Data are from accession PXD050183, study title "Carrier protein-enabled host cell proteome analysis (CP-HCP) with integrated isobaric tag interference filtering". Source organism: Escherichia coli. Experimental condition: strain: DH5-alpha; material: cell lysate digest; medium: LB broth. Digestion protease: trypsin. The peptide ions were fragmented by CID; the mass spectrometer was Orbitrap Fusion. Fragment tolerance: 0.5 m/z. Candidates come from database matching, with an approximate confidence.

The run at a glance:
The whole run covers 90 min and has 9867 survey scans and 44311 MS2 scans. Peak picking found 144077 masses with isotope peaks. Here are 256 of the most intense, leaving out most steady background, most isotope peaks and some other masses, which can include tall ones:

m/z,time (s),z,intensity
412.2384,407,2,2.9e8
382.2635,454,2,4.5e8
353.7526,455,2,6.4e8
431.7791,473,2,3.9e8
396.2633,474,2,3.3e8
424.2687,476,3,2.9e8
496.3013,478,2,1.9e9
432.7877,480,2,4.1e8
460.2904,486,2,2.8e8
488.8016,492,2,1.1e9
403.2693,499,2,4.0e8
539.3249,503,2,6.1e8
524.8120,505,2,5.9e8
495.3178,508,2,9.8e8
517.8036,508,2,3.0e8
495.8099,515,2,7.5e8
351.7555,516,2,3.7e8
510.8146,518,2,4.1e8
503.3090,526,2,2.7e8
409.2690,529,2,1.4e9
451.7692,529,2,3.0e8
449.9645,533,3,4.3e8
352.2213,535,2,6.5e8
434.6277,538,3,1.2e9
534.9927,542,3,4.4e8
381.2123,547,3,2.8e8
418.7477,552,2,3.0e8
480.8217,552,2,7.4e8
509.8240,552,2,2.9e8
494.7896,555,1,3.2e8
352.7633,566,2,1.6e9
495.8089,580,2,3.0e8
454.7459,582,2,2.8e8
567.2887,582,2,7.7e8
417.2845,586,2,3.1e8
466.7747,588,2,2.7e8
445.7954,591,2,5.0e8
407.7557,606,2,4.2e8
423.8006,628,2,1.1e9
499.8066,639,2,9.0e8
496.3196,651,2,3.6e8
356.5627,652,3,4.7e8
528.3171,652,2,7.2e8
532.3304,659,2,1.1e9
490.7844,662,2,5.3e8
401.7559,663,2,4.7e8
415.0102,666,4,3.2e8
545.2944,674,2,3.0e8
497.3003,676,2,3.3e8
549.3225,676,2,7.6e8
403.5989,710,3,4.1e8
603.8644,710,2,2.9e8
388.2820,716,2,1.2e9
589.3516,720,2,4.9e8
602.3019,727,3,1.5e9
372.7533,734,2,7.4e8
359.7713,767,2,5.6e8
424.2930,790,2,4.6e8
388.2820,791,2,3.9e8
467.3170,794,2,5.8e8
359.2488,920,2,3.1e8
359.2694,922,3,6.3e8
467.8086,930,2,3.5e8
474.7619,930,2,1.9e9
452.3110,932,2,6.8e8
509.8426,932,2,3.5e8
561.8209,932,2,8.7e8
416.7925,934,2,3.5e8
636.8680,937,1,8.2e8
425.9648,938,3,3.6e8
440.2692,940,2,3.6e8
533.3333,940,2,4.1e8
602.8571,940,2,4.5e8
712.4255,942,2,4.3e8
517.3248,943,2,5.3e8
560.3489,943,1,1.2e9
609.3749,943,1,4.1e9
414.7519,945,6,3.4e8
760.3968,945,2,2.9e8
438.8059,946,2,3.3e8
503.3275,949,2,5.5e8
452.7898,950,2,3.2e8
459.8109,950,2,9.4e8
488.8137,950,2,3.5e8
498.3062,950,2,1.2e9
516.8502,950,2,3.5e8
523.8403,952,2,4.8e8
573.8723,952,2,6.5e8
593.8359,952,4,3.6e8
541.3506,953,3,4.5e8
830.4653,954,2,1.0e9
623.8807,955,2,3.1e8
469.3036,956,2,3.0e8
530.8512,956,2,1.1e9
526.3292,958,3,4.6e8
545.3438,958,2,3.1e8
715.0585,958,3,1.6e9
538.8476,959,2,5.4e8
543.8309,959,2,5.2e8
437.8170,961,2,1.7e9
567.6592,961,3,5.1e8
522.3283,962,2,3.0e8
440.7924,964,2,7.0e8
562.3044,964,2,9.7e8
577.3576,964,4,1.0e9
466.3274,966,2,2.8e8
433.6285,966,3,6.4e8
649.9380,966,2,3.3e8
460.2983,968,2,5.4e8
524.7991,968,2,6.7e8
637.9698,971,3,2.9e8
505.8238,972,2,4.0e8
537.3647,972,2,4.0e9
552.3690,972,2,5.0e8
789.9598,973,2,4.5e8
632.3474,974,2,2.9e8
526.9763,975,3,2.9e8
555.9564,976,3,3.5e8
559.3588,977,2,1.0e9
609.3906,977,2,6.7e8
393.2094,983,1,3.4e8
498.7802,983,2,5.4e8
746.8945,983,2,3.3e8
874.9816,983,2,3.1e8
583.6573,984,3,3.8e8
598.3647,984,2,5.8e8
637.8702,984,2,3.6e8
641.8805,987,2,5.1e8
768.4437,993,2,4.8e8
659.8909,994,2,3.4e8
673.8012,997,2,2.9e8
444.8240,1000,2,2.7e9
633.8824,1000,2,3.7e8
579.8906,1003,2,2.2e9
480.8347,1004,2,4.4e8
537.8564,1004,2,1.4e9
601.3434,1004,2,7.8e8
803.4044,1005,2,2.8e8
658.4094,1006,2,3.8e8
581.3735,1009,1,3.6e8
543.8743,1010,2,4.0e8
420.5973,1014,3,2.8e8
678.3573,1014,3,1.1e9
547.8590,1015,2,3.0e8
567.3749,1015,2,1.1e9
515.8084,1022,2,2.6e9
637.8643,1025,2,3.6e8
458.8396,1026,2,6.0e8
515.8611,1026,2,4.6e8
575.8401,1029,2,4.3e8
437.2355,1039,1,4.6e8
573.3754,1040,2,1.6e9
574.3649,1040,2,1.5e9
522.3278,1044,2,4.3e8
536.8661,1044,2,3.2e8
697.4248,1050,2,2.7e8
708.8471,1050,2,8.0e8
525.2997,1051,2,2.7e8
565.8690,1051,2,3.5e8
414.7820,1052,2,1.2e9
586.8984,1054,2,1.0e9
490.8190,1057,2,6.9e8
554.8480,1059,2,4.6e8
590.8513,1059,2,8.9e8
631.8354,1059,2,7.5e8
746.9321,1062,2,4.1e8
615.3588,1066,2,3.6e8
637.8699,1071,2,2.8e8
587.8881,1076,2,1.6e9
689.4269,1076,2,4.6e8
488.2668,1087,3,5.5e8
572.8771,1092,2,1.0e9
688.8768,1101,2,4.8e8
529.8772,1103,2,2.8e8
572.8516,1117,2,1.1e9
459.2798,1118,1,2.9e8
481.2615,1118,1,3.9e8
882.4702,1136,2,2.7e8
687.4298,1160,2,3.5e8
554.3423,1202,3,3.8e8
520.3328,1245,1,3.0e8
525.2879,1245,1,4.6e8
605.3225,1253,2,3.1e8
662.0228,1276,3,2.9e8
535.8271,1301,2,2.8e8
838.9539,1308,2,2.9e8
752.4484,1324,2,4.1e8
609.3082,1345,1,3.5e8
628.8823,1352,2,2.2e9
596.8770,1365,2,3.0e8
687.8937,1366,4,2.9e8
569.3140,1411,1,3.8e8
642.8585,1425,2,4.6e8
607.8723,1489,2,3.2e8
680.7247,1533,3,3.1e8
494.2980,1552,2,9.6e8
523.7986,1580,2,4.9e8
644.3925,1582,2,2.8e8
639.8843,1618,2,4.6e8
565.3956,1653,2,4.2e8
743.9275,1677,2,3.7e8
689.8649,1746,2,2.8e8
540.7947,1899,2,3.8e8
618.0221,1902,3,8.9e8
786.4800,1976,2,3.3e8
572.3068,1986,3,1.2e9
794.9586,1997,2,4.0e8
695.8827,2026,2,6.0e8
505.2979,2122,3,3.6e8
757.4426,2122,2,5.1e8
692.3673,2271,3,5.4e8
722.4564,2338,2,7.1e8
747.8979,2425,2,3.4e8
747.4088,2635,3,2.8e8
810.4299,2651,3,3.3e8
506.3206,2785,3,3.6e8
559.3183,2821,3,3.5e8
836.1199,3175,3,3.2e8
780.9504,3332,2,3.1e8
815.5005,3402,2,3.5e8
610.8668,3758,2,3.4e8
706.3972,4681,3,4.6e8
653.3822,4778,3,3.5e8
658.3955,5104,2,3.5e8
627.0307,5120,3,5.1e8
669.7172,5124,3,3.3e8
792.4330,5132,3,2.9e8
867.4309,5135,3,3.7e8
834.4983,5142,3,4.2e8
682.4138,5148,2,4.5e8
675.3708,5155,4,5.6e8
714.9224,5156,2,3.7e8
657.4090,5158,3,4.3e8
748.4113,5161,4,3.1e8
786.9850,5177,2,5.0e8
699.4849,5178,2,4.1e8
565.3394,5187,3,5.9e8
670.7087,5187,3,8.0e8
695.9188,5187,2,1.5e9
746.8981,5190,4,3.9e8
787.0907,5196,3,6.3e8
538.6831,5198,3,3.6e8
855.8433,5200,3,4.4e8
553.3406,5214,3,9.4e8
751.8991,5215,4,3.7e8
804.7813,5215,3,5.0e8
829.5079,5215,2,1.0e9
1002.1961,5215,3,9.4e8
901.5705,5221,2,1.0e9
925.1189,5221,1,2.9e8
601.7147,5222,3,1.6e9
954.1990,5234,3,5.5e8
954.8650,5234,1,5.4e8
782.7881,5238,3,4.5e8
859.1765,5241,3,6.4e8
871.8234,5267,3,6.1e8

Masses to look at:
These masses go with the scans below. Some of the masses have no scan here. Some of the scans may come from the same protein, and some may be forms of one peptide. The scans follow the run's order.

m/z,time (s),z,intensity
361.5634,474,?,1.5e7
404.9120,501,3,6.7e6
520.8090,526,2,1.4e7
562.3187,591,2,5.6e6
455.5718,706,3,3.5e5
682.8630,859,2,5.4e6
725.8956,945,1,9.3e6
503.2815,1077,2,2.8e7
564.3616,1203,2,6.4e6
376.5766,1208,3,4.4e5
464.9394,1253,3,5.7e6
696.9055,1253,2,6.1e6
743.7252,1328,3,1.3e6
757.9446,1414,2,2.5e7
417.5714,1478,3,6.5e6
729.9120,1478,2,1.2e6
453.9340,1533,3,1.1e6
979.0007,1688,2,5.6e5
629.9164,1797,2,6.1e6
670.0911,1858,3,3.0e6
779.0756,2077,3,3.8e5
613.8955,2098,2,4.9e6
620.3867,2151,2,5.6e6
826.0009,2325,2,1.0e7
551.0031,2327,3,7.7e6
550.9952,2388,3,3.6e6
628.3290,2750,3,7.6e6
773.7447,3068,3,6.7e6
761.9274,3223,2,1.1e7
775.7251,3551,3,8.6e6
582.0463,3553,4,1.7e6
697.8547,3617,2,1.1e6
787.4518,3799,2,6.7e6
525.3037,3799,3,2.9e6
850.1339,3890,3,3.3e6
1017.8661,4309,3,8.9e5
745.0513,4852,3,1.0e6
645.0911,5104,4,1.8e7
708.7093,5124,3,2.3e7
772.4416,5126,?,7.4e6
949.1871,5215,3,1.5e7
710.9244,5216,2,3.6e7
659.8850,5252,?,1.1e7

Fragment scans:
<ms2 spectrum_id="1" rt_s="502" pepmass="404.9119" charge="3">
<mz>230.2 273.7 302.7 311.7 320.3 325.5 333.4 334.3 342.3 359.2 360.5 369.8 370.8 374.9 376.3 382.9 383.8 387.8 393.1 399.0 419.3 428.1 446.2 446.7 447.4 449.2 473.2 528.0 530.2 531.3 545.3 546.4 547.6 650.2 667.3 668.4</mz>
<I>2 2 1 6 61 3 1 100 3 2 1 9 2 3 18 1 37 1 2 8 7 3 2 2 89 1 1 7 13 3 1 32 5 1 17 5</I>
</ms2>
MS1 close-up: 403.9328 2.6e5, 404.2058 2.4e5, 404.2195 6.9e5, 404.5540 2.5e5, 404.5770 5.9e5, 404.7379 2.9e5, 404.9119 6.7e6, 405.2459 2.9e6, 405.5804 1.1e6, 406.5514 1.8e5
Rank 1: [TMT6plex]-ENGHVAK[TMT6plex]
P(correct): 99%
From: D-mannonate oxidoreductase (uxuB, P39160)
Fragment annotation: y3^2+ 273.7, b4^2+ 334.3, y4^2+ 342.3, y1 376.3, b5^2+ 383.8, y2 447.4, b3 530.2, b3 isotope 531.3, y3 546.4, b4 667.3, b4 isotope 668.4

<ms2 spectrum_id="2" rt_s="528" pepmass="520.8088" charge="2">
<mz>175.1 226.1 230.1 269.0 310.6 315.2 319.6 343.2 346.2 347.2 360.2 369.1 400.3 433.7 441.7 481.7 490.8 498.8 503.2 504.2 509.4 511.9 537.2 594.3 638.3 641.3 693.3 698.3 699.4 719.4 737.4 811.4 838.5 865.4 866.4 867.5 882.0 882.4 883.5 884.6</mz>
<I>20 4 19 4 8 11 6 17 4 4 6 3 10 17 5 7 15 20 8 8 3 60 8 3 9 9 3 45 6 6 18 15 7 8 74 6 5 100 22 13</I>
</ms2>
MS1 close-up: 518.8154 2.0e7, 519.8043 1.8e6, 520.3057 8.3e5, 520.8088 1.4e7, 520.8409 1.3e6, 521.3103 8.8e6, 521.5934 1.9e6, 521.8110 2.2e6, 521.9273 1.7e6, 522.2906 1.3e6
Rank 1: [TMT6plex]-IGHTVER
P(correct): 99%
From: Large ribosomal subunit protein uL30 (rpmD, P0AG53)
Fragment annotation: y1 175.1, a1 315.2, b4^2+ 319.6, b1 343.2, b5^2+ 369.1, b2 400.3, b6^2+ 433.7, y4 504.2, a3 509.4, prec-H2O^2+ 511.9, b3 537.2, b4 638.3, y5 641.3, y6 698.3, y6 isotope 699.4, b5-H2O 719.4, b5 737.4, a6 838.5, b6 866.4, b6 isotope 867.5

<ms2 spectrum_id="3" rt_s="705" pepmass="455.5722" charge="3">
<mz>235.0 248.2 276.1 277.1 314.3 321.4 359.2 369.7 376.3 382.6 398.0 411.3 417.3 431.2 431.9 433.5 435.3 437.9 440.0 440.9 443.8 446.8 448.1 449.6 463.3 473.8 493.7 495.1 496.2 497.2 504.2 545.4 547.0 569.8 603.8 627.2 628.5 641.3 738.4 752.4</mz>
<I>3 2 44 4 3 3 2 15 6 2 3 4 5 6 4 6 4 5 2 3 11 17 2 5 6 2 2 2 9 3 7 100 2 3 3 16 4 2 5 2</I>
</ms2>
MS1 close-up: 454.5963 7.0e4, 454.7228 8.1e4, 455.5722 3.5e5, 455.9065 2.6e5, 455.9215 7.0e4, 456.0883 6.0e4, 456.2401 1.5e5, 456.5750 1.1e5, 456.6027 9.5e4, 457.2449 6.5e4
Rank 1: [TMT6plex]-EHMPHIDTR
P(correct): 99%
From: Trk system potassium uptake protein TrkA (trkA, P0AGJ0)
Fragment annotation: y2 276.1, b1 359.2, y6^2+ 369.7, b5^2+ 431.2, y7^2+ 435.3, b2 496.2, b2 isotope 497.2, y4 504.2, b7^2+ 545.4, b3 627.2, y5 641.3, y6 738.4

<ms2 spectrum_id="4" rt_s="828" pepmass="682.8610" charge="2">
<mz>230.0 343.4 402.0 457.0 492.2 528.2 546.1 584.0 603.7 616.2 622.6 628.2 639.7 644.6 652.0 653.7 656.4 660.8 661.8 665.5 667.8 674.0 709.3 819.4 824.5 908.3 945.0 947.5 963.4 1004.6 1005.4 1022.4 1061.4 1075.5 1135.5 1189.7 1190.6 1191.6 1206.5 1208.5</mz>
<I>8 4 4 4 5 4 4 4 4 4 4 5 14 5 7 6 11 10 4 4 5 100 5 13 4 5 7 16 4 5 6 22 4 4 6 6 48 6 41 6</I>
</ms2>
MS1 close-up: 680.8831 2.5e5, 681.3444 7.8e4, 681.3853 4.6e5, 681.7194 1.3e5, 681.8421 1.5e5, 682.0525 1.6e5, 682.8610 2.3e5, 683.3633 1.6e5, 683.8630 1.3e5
Rank 1: [TMT6plex]-INAQYQGADR
P(correct): 99%
From: D-mannonate oxidoreductase (uxuB, P39160)
Fragment annotation: b1 343.4, b4 656.4, prec-H2O^2+ 674.0, y6 709.3, b5 or y7-H2O 819.4, y8 908.3, b6 947.5, b7 1004.6, y9-NH3 1005.4, y9 1022.4, b8 1075.5, b9 1190.6, b9 isotope 1191.6

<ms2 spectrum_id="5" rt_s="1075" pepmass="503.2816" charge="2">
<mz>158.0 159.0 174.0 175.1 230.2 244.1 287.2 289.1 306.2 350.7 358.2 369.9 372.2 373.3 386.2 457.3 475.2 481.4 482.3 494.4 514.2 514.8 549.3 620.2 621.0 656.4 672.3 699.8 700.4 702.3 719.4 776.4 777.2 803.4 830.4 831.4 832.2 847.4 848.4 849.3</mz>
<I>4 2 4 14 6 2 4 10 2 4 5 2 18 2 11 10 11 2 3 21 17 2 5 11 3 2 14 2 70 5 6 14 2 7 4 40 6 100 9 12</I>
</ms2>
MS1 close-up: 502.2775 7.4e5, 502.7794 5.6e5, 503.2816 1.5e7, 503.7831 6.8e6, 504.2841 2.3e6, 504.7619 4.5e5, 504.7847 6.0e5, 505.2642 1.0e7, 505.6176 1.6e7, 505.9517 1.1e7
Rank 1: [TMT6plex]-GVAGWMR
P(correct): 99%
From: D-mannonate oxidoreductase (uxuB, P39160) (or a close relative)
Fragment annotation: y1-NH3 158.0, y1 175.1, b1 287.2, y2-NH3 289.1, y2 306.2, a2 358.2, b2 386.2, b3 457.3, y3-NH3 475.2, prec-H2O^2+ 494.4, b4 514.2, y4 549.3, y5 620.2, y5 isotope 621.0, a5 672.3, b5 700.4, y6-NH3 702.3, y6 719.4, a6 803.4, b6 831.4

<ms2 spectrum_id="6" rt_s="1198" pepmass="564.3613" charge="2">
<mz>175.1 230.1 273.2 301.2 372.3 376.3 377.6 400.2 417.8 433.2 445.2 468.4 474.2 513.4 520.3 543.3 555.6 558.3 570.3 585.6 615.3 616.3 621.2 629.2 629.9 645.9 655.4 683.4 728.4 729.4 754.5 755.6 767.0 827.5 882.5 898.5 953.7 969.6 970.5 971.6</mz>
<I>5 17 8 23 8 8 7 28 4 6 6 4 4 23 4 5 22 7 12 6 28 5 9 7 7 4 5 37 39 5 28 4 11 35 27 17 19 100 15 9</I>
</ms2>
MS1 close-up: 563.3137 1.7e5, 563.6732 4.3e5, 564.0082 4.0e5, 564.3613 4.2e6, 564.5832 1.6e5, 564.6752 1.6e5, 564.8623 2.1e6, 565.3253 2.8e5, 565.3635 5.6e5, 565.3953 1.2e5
Rank 1: [TMT6plex]-AVLGLAQAR
P(correct): 99%
From: D-mannonate oxidoreductase (uxuB, P39160)
Fragment annotation: y1 175.1, a1 273.2, b1 301.2, a2 372.3, b2 400.2, y4 445.2, b3 513.4, prec-H2O^2+ 555.6, y5 558.3, b4 570.3, y6 615.3, y6 isotope 616.3, a5 655.4, b5 683.4, y7 728.4, y7 isotope 729.4, b6 754.5, b6 isotope 755.6, y8 827.5, b7 882.5, b8 953.7

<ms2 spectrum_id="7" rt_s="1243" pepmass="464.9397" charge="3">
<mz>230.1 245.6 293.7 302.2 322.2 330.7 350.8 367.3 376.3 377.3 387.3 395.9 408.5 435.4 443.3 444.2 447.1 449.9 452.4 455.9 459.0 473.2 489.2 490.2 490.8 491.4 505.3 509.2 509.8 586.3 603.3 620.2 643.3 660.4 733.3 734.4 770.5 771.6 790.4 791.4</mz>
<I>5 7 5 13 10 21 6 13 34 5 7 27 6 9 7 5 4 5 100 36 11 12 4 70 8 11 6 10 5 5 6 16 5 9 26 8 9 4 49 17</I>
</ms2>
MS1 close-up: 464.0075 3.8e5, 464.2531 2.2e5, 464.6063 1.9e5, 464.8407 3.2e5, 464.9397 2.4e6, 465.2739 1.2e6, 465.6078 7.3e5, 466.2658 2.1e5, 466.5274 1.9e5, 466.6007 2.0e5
Rank 1: [TMT6plex]-DGSMIGLNK[TMT6plex]
P(correct): 99%
From: Ribonucleoside-diphosphate reductase 1 subunit beta (nrdB, P69925)
Fragment annotation: y4^2+ 330.7, b5^2+ 367.3, y1 376.3, y1 isotope 377.3, b6^2+ 395.9, b7-H2O^2+ 443.3, b7^2+ 452.4, prec-H2O^3+ 459.0, y2-NH3 473.2, b3 489.2, y2 490.2, b8^2+ 509.2, y3-NH3 586.3, y3 603.3, b4 620.2, y4 660.4, b5 733.3, b5 isotope 734.4, b6 790.4, b6 isotope 791.4

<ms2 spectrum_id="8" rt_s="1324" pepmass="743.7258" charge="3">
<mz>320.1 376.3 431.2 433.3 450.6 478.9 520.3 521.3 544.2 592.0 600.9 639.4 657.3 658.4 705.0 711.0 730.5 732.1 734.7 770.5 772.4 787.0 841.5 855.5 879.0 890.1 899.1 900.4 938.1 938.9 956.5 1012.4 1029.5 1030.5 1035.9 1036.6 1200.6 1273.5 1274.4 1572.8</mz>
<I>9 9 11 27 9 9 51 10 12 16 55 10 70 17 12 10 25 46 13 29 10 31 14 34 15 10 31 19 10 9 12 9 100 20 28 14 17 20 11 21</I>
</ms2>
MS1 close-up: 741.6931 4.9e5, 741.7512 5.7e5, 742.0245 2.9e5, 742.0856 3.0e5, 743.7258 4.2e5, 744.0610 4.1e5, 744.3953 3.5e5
Rank 1: [TMT6plex]-NEANNQEPFWLHSGK[TMT6plex]
P(correct): 99%
From: Inorganic triphosphatase (ygiF, P30871)
Fragment annotation: y1 376.3, y2 433.3, y6^2+ 478.9, y3 520.3, y3 isotope 521.3, b3 544.2, y8-H2O^2+ 592.0, y8^2+ 600.9, y4-H2O 639.4, y4 657.3, b10^2+ 730.5, y5 770.5, b5 772.4, b12^2+ 855.5, y13^2+ 879.0, b13-H2O^2+ 890.1, b13^2+ 899.1, y6 956.5, b7-NH3 1012.4, b7 1029.5, b7 isotope 1030.5, y8 1200.6, b9 1273.5, b9 isotope 1274.4, b11 1572.8

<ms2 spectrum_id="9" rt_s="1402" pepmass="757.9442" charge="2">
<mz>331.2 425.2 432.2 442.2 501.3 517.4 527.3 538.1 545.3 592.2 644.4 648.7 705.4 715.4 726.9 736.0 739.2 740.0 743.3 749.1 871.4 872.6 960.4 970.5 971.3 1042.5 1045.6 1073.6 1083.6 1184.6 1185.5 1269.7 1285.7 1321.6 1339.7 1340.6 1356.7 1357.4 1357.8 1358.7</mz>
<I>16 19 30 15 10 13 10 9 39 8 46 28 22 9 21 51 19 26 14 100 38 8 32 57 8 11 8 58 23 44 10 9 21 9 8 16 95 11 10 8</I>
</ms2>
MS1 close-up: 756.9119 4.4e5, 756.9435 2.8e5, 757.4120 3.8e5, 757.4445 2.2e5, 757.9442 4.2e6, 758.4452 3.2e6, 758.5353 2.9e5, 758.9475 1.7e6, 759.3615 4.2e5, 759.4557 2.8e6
Rank 1: [TMT6plex]-TTIVDSNLPVAR
P(correct): 99%
From: D-mannonate oxidoreductase (uxuB, P39160)
Fragment annotation: b1 331.2, y4-NH3 425.2, b2 432.2, y4 442.2, a3 517.4, b3-H2O 527.3, b3 545.3, b4 644.4, prec-H2O^2+ 749.1, y8 871.4, y8 isotope 872.6, b7 960.4, y9 970.5, y9 isotope 971.3, a8 1045.6, b8 1073.6, y10 1083.6, y11 1184.6, y11 isotope 1185.5, b10 1269.7, b11 1340.6

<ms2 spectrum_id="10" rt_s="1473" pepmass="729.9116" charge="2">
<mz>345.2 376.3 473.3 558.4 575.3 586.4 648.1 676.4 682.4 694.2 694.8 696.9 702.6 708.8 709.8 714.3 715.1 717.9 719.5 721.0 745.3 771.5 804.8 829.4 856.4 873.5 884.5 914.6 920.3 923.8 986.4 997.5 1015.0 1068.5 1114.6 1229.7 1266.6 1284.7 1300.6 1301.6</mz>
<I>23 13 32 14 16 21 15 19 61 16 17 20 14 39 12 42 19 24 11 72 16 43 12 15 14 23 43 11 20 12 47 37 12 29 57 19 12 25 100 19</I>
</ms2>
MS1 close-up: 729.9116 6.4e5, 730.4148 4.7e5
Rank 1: [TMT6plex]-DQLQGILASER
P(correct): 99%
From: DNA topoisomerase 4 subunit A (parC, P0AFI3)
Fragment annotation: b1 345.2, b2 473.3, a3 558.4, y5 575.3, b3 586.4, b4 714.3, b4 isotope 715.1, prec-H2O^2+ 721.0, y7 745.3, b5 771.5, y8-NH3 or a6 856.4, y8 873.5, b6 884.5, y9 986.4, b7 997.5, b8 1068.5, y10 1114.6, b10-H2O 1266.6, b10 1284.7

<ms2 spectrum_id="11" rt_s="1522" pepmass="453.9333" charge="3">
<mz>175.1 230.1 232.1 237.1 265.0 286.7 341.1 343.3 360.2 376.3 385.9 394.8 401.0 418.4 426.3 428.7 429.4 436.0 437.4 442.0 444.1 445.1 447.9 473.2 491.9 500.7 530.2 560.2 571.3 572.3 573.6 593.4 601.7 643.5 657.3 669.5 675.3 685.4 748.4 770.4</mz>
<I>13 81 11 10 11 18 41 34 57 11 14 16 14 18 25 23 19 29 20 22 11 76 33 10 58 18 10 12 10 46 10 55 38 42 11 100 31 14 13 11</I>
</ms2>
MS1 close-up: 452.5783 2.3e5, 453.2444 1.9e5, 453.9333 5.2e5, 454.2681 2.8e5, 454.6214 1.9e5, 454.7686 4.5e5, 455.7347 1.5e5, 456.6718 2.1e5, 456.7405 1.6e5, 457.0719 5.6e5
Rank 1: [TMT6plex]-QTLLDSIQGR
P(correct): 99%
From: Ribonucleoside-diphosphate reductase 1 subunit beta (nrdB, P69925)
Fragment annotation: y1 175.1, y2 232.1, y4^2+ 237.1, y3 360.2, y7-H2O^2+ 385.9, y7^2+ 394.8, b5^2+ 401.0, b6^2+ 444.1, prec-H2O^3+ 447.9, y4 473.2, b7-H2O^2+ 491.9, b7^2+ 500.7, y5 560.2, b3 572.3, b9^2+ 593.4, y6 675.3, b4 685.4

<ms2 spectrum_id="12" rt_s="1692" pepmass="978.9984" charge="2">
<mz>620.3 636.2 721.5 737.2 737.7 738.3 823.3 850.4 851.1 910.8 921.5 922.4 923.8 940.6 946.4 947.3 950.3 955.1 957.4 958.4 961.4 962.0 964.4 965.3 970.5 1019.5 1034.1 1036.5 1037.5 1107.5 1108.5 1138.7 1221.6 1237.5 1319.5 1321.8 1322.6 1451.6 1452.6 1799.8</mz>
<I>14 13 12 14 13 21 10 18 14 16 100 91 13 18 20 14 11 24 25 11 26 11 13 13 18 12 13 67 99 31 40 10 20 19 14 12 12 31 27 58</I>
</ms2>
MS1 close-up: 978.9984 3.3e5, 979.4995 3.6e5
Rank 1: [TMT6plex]-GGYETIADTVTNPAYR
P(correct): 99%
From: D-mannonate oxidoreductase (uxuB, P39160)
Fragment annotation: y5 620.3, b4 636.2, y6 721.5, b5 737.2, b6 850.4, y8 or b7 921.5, y9-NH3 1019.5, y9 1036.5, y10 1107.5, y12 1321.8, y12 isotope 1322.6, b12 1451.6, b12 isotope 1452.6

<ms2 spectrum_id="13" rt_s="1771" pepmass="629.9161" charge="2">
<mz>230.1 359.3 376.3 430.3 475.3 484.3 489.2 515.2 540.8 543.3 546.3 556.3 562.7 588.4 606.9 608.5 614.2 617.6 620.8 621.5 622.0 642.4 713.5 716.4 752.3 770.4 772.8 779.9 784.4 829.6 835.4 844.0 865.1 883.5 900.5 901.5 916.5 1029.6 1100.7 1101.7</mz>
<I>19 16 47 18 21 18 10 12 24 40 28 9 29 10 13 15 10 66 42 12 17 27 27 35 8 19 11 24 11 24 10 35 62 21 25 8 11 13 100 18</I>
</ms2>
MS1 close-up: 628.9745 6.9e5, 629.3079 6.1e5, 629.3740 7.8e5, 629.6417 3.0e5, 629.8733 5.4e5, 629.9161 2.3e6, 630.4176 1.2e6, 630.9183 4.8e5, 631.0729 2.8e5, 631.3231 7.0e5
Rank 1: [TMT6plex]-EALVAGLK[TMT6plex]
P(correct): 99%
From: 1-phosphofructokinase (fruK, P0AEX1)
Fragment annotation: y1 376.3, b2 430.3, y2 489.2, a3 515.2, b3 543.3, y3 546.3, y4 617.6, prec-H2O^2+ 620.8, b4 642.4, b5 713.5, y5 716.4, b6-H2O 752.3, b6 770.4, y6 829.6, b7 883.5, y7 900.5, y7 isotope 901.5

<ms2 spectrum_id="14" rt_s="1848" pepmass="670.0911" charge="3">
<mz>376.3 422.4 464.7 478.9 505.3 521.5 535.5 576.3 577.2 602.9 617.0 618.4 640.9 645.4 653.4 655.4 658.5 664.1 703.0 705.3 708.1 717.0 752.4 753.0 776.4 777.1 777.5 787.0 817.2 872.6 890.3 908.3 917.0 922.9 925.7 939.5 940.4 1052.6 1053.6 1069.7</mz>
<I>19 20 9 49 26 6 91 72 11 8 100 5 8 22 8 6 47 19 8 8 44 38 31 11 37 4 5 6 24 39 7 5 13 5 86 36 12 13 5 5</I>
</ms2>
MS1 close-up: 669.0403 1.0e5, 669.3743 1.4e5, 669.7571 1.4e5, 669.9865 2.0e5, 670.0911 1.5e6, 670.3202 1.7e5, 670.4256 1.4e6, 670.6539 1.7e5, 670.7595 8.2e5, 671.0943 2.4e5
Rank 1: [TMT6plex]-K[TMT6plex]QQLLYTVAEK[TMT6plex]
P(correct): 99%
From: D-mannonate oxidoreductase (uxuB, P39160)
Fragment annotation: y1 376.3, b3^2+ 422.4, b4^2+ 478.9, y2 505.3, b5^2+ 535.5, y3 576.3, y3 isotope 577.2, b6^2+ 617.0, b7-H2O^2+ 658.5, prec-H2O^3+ 664.1, b8-H2O^2+ 708.1, b8^2+ 717.0, b9^2+ 752.4, y5 776.4, b10^2+ 817.2, y6 939.5, y6 isotope 940.4, y7 1052.6, y7 isotope 1053.6, b5 1069.7

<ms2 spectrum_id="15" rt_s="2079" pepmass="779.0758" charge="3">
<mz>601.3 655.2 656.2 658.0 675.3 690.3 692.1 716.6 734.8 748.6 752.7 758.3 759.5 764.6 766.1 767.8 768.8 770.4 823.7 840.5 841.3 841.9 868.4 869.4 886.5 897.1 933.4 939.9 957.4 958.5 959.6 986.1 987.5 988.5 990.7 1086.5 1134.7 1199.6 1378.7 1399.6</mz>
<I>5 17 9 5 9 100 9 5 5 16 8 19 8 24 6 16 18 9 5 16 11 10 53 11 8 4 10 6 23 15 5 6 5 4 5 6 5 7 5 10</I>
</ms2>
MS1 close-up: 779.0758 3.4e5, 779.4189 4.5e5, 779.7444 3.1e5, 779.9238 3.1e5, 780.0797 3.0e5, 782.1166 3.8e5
Rank 1: NDQLK[TMT6plex]EPM[Oxidation]FFGQPVNVAR
P(correct): 85%
From: Ribonucleoside-diphosphate reductase 1 subunit beta (nrdB, P69925)
Fragment annotation: b8^2+ 601.3, y6 655.2, y6 isotope 656.2, b9^2+ 675.3, y12^2+ 690.3, b10^2+ 748.6, b11-H2O^2+ 767.8, y8 840.5, y14^2+ 933.4, b6 957.4, b6 isotope 958.5, y9 987.5, y9 isotope 988.5, y10 1134.7, y12 1378.7

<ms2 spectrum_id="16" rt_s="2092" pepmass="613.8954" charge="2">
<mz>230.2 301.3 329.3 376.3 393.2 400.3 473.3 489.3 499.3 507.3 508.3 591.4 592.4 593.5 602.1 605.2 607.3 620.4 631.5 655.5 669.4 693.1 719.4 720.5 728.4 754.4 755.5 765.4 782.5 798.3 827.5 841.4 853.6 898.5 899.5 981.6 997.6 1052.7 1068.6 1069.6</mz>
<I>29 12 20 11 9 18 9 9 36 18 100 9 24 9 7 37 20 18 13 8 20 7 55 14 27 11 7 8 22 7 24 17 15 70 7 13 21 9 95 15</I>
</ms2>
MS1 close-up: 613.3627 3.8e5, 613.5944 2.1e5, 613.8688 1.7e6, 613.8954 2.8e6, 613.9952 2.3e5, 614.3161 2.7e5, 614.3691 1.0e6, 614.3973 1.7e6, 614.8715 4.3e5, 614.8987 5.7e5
Compared with scan 6, the neutral mass is about 99.07 Da heavier. Shared peaks include scan 6's y7 and y8. Moved by the same mass: scan 6's b1 to 400.3 (b2 here), b2 to 499.3 (b3 here), b4 to 669.4 (b5 here), b5 to 782.5 (b6 here), b6 to 853.6 (b7 here).
Rank 1: [TMT6plex]-VAVLGLAQAR
P(correct): 99%
From: D-mannonate oxidoreductase (uxuB, P39160)
Fragment annotation: a1 301.3, b1 329.3, b2 400.3, b3 499.3, prec-H2O^2+ 605.2, b5 669.4, y7 728.4, b6-NH3 765.4, b6 782.5, y8 827.5, b7 853.6, y9 898.5, y9 isotope 899.5, b8 981.6, b9 1052.7

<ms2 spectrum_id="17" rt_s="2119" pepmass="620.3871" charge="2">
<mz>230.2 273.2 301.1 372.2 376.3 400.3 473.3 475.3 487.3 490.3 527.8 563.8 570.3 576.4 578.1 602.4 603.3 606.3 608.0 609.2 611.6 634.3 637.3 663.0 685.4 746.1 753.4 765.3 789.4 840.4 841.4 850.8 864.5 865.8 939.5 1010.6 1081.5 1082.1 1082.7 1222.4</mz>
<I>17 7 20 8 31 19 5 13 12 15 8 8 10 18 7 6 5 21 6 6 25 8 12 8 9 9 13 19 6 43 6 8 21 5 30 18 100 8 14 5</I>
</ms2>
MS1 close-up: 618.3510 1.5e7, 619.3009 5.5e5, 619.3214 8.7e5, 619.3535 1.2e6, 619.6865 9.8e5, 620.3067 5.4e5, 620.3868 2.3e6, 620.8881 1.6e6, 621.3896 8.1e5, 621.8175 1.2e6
Rank 1: [TMT6plex]-AVSFMVK[TMT6plex]
P(correct): 99%
From: Large ribosomal subunit protein uL30 (rpmD, P0AG53)
Fragment annotation: a1 273.2, b1 301.1, a2 372.2, y1 376.3, b2 400.3, y2 475.3, b3 487.3, y3 606.3, prec-H2O^2+ 611.6, b4 634.3, y4 753.4, b5 765.3, y5 840.4, y5 isotope 841.4, b6 864.5, y6 939.5

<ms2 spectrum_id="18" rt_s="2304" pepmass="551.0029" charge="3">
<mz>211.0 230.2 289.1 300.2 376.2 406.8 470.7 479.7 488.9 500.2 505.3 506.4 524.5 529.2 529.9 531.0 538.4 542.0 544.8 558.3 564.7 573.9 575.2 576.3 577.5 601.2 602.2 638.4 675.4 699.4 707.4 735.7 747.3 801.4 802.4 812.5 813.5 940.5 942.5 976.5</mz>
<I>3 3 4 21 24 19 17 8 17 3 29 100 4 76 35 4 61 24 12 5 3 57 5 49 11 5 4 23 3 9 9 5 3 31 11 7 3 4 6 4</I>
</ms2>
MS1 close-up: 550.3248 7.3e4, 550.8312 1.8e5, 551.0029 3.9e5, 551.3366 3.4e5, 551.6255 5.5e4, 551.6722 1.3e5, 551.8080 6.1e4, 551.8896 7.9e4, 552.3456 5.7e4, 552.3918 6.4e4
Relative to scan 14, this peptide measures about 357.26 Da lighter. Shared peaks include that scan's y1, y2 and y3. Moved by the same mass, divided by the ion's charge: scan 14's b4^2+ to 300.2 (b3^2+ here), b8^2+ to 538.4 (b7^2+ here), b9^2+ to 573.9 (b8^2+ here).
Rank 1: [TMT6plex]-QQLLYTVAEK[TMT6plex]
P(correct): 99%
From: D-mannonate oxidoreductase (uxuB, P39160)
Fragment annotation: b3^2+ 300.2, y1 376.2, y6^2+ 470.7, b6-H2O^2+ 479.7, b6^2+ 488.9, y2 505.3, b7-H2O^2+ 529.2, b7^2+ 538.4, y3-H2O 558.3, b8^2+ 573.9, y3 576.3, y3 isotope 577.5, b9^2+ or y9-H2O^2+ 638.4, y4 675.4, b6 976.5

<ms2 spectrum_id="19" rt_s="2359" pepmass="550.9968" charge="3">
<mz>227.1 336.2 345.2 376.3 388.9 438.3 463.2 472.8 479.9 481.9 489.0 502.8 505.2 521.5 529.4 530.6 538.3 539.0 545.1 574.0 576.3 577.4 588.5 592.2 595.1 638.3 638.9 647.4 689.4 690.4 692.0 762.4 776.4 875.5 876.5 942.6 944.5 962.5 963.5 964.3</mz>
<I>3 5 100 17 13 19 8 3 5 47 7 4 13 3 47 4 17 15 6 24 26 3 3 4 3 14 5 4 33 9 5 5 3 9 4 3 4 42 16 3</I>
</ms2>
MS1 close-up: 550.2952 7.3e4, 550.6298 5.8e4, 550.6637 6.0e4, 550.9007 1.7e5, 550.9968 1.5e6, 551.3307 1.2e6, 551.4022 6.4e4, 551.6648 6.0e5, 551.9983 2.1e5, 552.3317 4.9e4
The same precursor as scan 18. Shared peaks include that scan's b6^2+, b7^2+, b8^2+, y1, y2 and y3.
Rank 1: [TMT6plex]-QQLLYTVAEK[TMT6plex]
P(correct): 90%
From: D-mannonate oxidoreductase (uxuB, P39160)
Fragment annotation: y1 376.3, y5^2+ 388.9, b5^2+ 438.3, b6-H2O^2+ 479.9, b6^2+ 489.0, y2 505.2, b7-H2O^2+ 529.4, b7^2+ 538.3, prec-H2O^3+ 545.1, b8^2+ 574.0, y3 576.3, y3 isotope 577.4, b9^2+ 638.3, y9^2+ 647.4, y5 776.4, b5 875.5, b5 isotope 876.5

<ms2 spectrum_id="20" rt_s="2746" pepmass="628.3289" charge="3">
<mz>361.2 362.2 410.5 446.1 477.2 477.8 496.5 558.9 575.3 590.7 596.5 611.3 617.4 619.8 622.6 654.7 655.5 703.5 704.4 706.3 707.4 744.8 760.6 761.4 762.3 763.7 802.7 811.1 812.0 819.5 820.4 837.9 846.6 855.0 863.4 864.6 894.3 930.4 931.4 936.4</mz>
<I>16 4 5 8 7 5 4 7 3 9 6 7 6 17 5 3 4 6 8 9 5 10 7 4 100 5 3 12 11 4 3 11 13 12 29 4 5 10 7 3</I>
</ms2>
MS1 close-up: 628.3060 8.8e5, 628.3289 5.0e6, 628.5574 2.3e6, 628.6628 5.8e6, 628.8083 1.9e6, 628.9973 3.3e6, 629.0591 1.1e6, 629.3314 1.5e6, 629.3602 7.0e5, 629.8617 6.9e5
Rank 1: [TMT6plex]-SFFWRPEEVDVSR
P(correct): 99%
From: Ribonucleoside-diphosphate reductase 1 subunit beta (nrdB, P69925)
Fragment annotation: y3 361.2, y3 isotope 362.2, y5 575.3, b7^2+ 590.7, b3 611.3, b10^2+ 762.3, b12^2+ 855.0, y8 930.4, y8 isotope 931.4, b5-NH3 936.4

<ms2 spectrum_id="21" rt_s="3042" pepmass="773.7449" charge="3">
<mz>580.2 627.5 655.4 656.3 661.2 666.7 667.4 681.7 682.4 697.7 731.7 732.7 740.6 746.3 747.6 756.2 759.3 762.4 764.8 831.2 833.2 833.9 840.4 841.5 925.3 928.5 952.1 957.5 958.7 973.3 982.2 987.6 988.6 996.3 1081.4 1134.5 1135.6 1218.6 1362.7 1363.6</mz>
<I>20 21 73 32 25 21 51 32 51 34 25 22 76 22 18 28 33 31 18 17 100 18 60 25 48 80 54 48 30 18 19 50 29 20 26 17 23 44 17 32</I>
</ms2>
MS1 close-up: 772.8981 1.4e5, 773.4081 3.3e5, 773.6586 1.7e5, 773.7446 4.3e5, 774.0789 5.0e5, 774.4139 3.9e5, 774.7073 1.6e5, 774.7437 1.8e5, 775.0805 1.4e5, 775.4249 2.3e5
Compared with scan 15, the neutral mass is about 15.99 Da lighter. Recurring here: scan 15's b6, y6, y8, y9 and y10. Moved by the same mass, divided by the ion's charge: that scan's b10^2+ to 740.6, y12 to 1362.7, y14^2+ to 925.3.
Rank 1: NDQLK[TMT6plex]EPMFFGQPVNVAR
P(correct): 90%
From: Ribonucleoside-diphosphate reductase 1 subunit beta (nrdB, P69925)
Fragment annotation: y6 655.4, y6 isotope 656.3, b9^2+ 666.7, y12^2+ 681.7, y16^3+ 697.7, b10^2+ 740.6, y13^2+ 746.3, b12^2+ 833.2, y8 840.4, y8 isotope 841.5, y14^2+ 925.3, b6 957.5, b6 isotope 958.7, y9 987.6, y9 isotope 988.6, y10 1134.5, y12 1362.7

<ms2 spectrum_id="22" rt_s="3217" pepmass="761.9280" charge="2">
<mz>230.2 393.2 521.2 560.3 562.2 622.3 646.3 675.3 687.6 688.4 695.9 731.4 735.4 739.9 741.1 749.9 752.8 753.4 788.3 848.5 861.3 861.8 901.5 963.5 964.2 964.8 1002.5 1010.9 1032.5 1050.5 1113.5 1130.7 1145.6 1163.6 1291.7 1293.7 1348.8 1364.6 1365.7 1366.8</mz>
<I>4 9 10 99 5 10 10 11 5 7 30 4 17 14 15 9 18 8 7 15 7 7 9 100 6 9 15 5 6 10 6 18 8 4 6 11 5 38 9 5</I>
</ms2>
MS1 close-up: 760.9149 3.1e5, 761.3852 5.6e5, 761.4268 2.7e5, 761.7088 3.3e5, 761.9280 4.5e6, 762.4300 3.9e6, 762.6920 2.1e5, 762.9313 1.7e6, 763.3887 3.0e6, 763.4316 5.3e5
Relative to scan 11, the neutral mass is about 163.06 Da heavier. The peaks in common include that scan's y5 and y6. Shifted by that mass: scan 11's b3 to 735.4 (b4 here), b4 to 848.5 (b5 here).
Rank 1: [TMT6plex]-YQTLLDSIQGR
P(correct): 99%
From: Ribonucleoside-diphosphate reductase 1 subunit beta (nrdB, P69925)
Fragment annotation: b1 393.2, b2 521.2, y5 560.3, b3 622.3, y6 675.3, b4 735.4, prec-H2O^2+ 752.8, y7 788.3, b5 848.5, y8 901.5, b6 963.5, y9 1002.5, b7-H2O 1032.5, b7 1050.5, y10-NH3 1113.5, y10 1130.7, b8-H2O 1145.6, b8 1163.6, b9 1291.7, b10 1348.8

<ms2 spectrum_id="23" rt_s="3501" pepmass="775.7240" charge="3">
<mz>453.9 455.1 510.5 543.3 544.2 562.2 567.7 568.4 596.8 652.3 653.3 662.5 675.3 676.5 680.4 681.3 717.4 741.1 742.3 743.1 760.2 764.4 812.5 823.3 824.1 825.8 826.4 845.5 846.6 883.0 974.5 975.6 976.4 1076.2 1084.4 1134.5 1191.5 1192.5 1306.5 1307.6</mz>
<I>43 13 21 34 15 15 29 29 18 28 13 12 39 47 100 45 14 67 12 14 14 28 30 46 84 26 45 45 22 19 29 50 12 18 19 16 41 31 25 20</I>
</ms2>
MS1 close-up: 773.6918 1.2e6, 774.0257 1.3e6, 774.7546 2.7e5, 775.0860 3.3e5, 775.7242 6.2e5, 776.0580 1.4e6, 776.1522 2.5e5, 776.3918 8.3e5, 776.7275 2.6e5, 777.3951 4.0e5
Rank 1: [TMT6plex]-EALHPEIDGC[Carbamidomethyl]EGILNAMAR
P(correct): 99%
From: D-mannonate oxidoreductase (uxuB, P39160)
Fragment annotation: b6^2+ 453.9, b7^2+ 510.5, b3 543.3, y5 562.2, y10^2+ or b8^2+ 567.7, y6 675.3, b10^2+ 676.5, b4 680.4, b4 isotope 681.3, b11^2+ 741.1, y15^2+ 823.3, b13^2+ 826.4, y8 845.5, y8 isotope 846.6, y9 974.5, b18^2+ 1076.2, y10 or b8 1134.5, y11 1191.5, y11 isotope 1192.5, y12 1306.5, y12 isotope 1307.6

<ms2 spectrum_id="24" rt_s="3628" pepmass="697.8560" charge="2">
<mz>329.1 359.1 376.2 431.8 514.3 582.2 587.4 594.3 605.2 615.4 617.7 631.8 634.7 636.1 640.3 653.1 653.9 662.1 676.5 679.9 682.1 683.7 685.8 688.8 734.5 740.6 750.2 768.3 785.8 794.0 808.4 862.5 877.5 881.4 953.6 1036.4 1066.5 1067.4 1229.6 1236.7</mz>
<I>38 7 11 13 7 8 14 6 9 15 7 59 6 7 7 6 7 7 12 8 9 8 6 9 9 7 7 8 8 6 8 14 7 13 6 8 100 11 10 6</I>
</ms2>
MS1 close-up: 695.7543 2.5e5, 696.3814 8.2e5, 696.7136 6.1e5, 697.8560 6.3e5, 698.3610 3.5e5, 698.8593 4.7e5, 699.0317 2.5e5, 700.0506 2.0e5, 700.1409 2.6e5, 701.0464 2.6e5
Rank 1: [TMT6plex]-EPMFFGQPVN
P(correct): 99%
From: Ribonucleoside-diphosphate reductase 1 subunit beta (nrdB, P69925)
Fragment annotation: y3 329.1, b1 359.1, y5 514.3, b3 587.4, prec-H2O^2+ 688.8, b4 734.5, y7 808.4, b5 881.4, y9 1036.4, b7 1066.5, b7 isotope 1067.4

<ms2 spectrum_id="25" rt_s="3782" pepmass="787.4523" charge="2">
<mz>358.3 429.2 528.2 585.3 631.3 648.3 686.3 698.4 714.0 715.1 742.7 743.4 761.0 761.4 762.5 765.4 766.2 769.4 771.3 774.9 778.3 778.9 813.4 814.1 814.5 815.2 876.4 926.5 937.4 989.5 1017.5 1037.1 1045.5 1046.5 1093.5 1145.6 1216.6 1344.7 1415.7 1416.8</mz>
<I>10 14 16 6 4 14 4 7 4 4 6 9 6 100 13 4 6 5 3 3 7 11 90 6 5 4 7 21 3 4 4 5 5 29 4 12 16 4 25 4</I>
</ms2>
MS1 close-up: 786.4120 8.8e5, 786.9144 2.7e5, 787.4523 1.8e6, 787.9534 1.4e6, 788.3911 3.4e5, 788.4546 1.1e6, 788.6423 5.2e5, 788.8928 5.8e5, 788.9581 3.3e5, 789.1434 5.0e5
Rank 1: [TMT6plex]-QAVGLDLPFQTR
P(correct): 99%
From: Ribonucleoside-diphosphate reductase 1 subunit beta (nrdB, P69925)
Fragment annotation: b1 358.3, b2 429.2, b3 528.2, b4 585.3, y5-NH3 631.3, y5 648.3, b5 698.4, y6-H2O 743.4, y6 761.4, y6 isotope 762.5, prec-H2O^2+ 778.3, b6 813.4, y7 876.4, b7 926.5, y8 989.5, y9 1046.5, y10 1145.6, y11 1216.6

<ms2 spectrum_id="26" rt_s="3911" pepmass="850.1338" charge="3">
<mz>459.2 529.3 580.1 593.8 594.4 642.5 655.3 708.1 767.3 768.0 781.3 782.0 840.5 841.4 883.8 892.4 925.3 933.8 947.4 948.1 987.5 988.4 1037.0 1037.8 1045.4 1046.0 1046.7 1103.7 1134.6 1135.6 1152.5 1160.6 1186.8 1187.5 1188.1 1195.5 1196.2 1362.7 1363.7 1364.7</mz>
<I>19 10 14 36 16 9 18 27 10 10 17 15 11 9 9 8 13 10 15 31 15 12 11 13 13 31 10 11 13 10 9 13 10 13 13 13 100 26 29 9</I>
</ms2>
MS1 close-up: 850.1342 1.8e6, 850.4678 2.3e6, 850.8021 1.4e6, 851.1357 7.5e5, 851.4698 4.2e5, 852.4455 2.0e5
Compared with scan 21, this peptide measures about 229.17 Da heavier. The peaks in common include scan 21's y6, y8, y9, y10, y12 and y14^2+. Shifted by that mass, divided by the ion's charge: that scan's b6 to 1186.8, b9^2+ to 781.3, b12^2+ to 947.4.
Rank 1: [TMT6plex]-NDQLK[TMT6plex]EPMFFGQPVNVAR
P(correct): 99%
From: Ribonucleoside-diphosphate reductase 1 subunit beta (nrdB, P69925)
Fragment annotation: y4 or b2 459.2, b5^2+ 529.3, b6^2+ 593.8, b7^2+ 642.5, y6 655.3, b8^2+ 708.1, b9^2+ 781.3, y8 840.5, b11^2+ 883.8, y14^2+ 925.3, b12^2+ 947.4, y9 987.5, y9 isotope 988.4, y16^2+ or b14^2+ 1045.4, y10 1134.6, y10 isotope 1135.6, b16^2+ 1152.5, b6 1186.8, b17^2+ 1188.1, y12 1362.7

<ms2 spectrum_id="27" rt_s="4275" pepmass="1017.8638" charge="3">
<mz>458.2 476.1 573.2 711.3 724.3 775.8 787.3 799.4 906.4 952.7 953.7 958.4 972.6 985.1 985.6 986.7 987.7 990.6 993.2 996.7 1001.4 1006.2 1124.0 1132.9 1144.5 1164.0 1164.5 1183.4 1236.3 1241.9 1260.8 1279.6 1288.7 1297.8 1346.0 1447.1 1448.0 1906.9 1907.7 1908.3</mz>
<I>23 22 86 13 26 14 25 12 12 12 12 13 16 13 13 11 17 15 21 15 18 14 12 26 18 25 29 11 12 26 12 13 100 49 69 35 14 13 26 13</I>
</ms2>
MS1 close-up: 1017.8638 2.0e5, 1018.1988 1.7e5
Rank 1: unassigned

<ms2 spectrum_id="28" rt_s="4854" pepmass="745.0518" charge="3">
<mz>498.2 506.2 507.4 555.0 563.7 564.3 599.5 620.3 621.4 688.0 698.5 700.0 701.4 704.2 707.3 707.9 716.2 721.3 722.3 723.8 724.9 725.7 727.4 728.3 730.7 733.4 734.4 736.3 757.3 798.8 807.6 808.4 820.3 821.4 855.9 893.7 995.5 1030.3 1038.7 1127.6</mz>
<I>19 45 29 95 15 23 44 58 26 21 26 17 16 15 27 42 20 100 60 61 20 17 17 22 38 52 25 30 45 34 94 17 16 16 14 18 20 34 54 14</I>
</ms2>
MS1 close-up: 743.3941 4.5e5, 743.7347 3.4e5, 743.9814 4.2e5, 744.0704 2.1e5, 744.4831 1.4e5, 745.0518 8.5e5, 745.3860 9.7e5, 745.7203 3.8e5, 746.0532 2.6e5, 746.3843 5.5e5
Rank 1: [TMT6plex]-YLGGYETIADTVTNPAYR
P(correct): 90%
From: D-mannonate oxidoreductase (uxuB, P39160)
Fragment annotation: y4 506.2, b9^2+ 599.5, b4 or y5 620.3, b11-H2O^2+ 698.5, b11^2+ 707.3, y6 721.3, y6 isotope 722.3, b12^2+ 757.3, b13^2+ or y14^2+ 807.6, y7 820.3, b7-H2O 995.5, b17^2+ 1030.3

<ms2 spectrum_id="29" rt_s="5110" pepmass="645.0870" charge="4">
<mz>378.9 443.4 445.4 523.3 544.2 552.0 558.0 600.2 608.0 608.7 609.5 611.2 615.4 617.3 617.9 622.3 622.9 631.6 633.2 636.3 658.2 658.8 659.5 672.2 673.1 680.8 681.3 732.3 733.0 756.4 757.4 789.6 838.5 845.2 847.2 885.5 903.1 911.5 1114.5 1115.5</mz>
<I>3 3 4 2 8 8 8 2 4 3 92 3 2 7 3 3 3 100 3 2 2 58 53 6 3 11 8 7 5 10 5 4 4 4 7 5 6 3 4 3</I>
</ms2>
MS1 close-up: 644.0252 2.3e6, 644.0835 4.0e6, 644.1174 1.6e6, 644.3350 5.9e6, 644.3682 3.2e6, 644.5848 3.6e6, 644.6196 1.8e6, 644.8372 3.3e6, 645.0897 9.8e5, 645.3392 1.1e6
Rank 1: [TMT6plex]-QWVIEDNFVN[Deamidated]GRPDWDK[TMT6plex]
P(correct): 90%
From: D-mannonate oxidoreductase (uxuB, P39160)
Fragment annotation: b2 544.2, y7^2+ 552.0, y8^2+ 609.5, a3 615.4, b8^2+ 631.6, y9^2+ 658.8, b9^2+ 680.8, y10^2+ 732.3, b4 756.4, b4 isotope 757.4, y11^2+ 789.6, b12^2+ 845.2, b5 885.5, y13^2+ 911.5, b7 1114.5, b7 isotope 1115.5

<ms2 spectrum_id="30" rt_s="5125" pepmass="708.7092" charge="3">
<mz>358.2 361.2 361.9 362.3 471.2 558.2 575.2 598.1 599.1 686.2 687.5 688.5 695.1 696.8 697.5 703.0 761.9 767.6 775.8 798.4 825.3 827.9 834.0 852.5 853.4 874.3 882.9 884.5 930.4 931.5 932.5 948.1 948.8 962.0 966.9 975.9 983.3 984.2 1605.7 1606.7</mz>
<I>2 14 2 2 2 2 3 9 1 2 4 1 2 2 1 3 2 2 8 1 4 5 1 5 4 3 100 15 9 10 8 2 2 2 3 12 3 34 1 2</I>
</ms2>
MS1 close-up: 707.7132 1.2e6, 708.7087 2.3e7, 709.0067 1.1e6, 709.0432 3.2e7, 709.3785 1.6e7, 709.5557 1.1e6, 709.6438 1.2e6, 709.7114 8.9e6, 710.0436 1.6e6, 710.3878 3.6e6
Compared with scan 20, this peptide measures about 241.14 Da heavier. The peaks in common include that scan's y3, y5 and y8. Shifted by that mass, divided by the ion's charge: that scan's b3 to 852.5 (b5 here), b10^2+ to 882.9 (b12^2+ here), b12^2+ to 975.9 (b14^2+ here).
Rank 1: [TMT6plex]-QLSFFWRPEEVDVSR
P(correct): 99%
From: Ribonucleoside-diphosphate reductase 1 subunit beta (nrdB, P69925)
Fragment annotation: b1 358.2, y3 361.2, b2 471.2, y5 575.2, b7^2+ 598.1, y6-H2O 686.2, prec-H2O^3+ 703.0, b10^2+ 775.8, b11^2+ 825.3, y13^2+ 827.9, b5 852.5, b12^2+ 882.9, y8 930.4, b14^2+ 975.9

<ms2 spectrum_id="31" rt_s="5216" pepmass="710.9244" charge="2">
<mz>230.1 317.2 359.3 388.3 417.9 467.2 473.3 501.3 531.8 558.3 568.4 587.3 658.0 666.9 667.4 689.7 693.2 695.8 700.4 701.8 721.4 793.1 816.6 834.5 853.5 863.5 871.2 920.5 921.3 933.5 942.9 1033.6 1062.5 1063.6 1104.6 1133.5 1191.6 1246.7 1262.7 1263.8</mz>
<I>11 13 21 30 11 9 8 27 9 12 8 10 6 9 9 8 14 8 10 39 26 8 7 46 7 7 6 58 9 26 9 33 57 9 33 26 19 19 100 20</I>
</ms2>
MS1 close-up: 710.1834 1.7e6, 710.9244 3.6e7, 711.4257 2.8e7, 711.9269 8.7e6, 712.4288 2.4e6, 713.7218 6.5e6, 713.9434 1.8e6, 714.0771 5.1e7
Rank 1: [TMT6plex]-SAIGYIVEALR
P(correct): 99%
From: D-mannonate oxidoreductase (uxuB, P39160)
Fragment annotation: b1 317.2, y3 359.3, b2 388.3, a3 473.3, b3 501.3, b4 558.3, y5 587.3, y6 700.4, prec-H2O^2+ 701.8, b5 721.4, b6 834.5, y7 863.5, y8 920.5, y8 isotope 921.3, b7 933.5, y9 1033.6, b8 1062.5, b8 isotope 1063.6, y10 1104.6, b9 1133.5, b10 1246.7

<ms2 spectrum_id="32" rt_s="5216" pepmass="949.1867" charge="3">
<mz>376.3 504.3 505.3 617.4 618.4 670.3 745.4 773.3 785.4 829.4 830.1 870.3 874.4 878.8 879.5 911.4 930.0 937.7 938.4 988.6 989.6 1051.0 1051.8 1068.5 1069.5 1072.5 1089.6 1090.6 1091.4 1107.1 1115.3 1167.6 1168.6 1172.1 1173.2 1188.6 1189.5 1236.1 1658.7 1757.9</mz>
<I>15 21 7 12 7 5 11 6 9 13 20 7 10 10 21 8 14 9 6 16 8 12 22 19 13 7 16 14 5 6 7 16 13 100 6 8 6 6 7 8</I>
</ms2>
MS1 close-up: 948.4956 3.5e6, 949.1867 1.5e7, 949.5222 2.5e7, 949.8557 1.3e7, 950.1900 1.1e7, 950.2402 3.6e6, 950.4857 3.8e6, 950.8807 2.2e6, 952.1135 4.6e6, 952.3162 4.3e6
Rank 1: [TMT6plex]-NIVNDPSVVFDDIVTNEQIQK[TMT6plex]
P(correct): 99%
From: Ribonucleoside-diphosphate reductase 1 subunit beta (nrdB, P69925)
Fragment annotation: y1 376.3, y2 504.3, y2 isotope 505.3, y3 617.4, b4 670.3, y4 745.4, b12^2+ 773.3, b5 785.4, b13^2+ 829.4, y5 874.4, b14^2+ 878.8, b15^2+ or y14-H2O^2+ 930.0, y6 988.6, y6 isotope 989.6, b17^2+ 1051.0, b8 1068.5, b8 isotope 1069.5, y7-NH3 1072.5, y7 1089.6, y7 isotope 1090.6, b18^2+ 1115.3, b9 1167.6, b9 isotope 1168.6, b19^2+ 1172.1, y8 1188.6, y8 isotope 1189.5

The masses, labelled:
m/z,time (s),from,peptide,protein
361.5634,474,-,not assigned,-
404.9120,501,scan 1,[TMT6plex]-ENGHVAK[TMT6plex],uxuB
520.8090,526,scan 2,[TMT6plex]-IGHTVER,rpmD
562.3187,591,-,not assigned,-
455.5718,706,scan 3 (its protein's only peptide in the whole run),[TMT6plex]-EHMPHIDTR,trkA (rests on one peptide)
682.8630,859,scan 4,[TMT6plex]-INAQYQGADR,uxuB
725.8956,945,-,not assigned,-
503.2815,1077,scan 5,[TMT6plex]-GVAGWMR,uxuB (or a close relative)
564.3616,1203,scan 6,[TMT6plex]-AVLGLAQAR,uxuB
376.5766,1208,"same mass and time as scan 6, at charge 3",[TMT6plex]-AVLGLAQAR,uxuB
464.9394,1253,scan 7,[TMT6plex]-DGSMIGLNK[TMT6plex],nrdB
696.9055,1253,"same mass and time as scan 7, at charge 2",[TMT6plex]-DGSMIGLNK[TMT6plex],nrdB
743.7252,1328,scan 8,[TMT6plex]-NEANNQEPFWLHSGK[TMT6plex],ygiF
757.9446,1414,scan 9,[TMT6plex]-TTIVDSNLPVAR,uxuB
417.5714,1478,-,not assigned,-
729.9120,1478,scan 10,[TMT6plex]-DQLQGILASER,parC
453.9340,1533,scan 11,[TMT6plex]-QTLLDSIQGR,nrdB
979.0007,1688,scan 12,[TMT6plex]-GGYETIADTVTNPAYR,uxuB
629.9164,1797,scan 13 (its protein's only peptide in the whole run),[TMT6plex]-EALVAGLK[TMT6plex],fruK (rests on one peptide)
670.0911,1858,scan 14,[TMT6plex]-K[TMT6plex]QQLLYTVAEK[TMT6plex],uxuB
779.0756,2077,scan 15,NDQLK[TMT6plex]EPM[Oxidation]FFGQPVNVAR,nrdB
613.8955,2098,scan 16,[TMT6plex]-VAVLGLAQAR,uxuB
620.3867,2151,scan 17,[TMT6plex]-AVSFMVK[TMT6plex],rpmD
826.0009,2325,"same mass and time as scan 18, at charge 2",[TMT6plex]-QQLLYTVAEK[TMT6plex],uxuB
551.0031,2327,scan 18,[TMT6plex]-QQLLYTVAEK[TMT6plex],uxuB
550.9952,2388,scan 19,[TMT6plex]-QQLLYTVAEK[TMT6plex],uxuB
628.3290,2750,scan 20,[TMT6plex]-SFFWRPEEVDVSR,nrdB
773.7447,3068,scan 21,NDQLK[TMT6plex]EPMFFGQPVNVAR,nrdB
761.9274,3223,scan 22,[TMT6plex]-YQTLLDSIQGR,nrdB
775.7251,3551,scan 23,[TMT6plex]-EALHPEIDGC[Carbamidomethyl]EGILNAMAR,uxuB
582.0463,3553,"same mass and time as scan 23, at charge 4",[TMT6plex]-EALHPEIDGC[Carbamidomethyl]EGILNAMAR,uxuB
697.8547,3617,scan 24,[TMT6plex]-EPMFFGQPVN,nrdB
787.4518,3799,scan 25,[TMT6plex]-QAVGLDLPFQTR,nrdB
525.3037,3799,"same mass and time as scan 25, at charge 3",[TMT6plex]-QAVGLDLPFQTR,nrdB
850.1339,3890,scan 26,[TMT6plex]-NDQLK[TMT6plex]EPMFFGQPVNVAR,nrdB
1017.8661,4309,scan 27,not assigned,-
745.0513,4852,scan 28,[TMT6plex]-YLGGYETIADTVTNPAYR,uxuB
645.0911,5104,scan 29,[TMT6plex]-QWVIEDNFVN[Deamidated]GRPDWDK[TMT6plex],uxuB
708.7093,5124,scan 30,[TMT6plex]-QLSFFWRPEEVDVSR,nrdB
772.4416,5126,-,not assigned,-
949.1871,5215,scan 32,[TMT6plex]-NIVNDPSVVFDDIVTNEQIQK[TMT6plex],nrdB
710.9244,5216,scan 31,[TMT6plex]-SAIGYIVEALR,uxuB
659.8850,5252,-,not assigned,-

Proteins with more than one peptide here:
- Scans 1, 4, 5, 6, 9, 12, 14, 16, 18, 19, 23, 28, 29 and 31: 13 peptides of D-mannonate oxidoreductase (uxuB, P39160). These scans cover residues 2-13, 74-84, 99-117, 160-170, 190-206, 259-275, 307-324, 402-408 and 433-442 of its 486 residues. 1 of the peptides could also come from a close relative.
- Scans 2 and 17: 2 peptides of Large ribosomal subunit protein uL30 (rpmD, P0AG53). These scans cover residues 32-38 and 50-56 of its 59 residues.
- Scans 7, 11, 15, 20, 21, 22, 24, 25, 26, 30 and 32: 9 peptides of Ribonucleoside-diphosphate reductase 1 subunit beta (nrdB, P69925). These scans cover residues 11-28, 44-58, 80-90, 129-149, 294-302 and 318-329 of its 376 residues.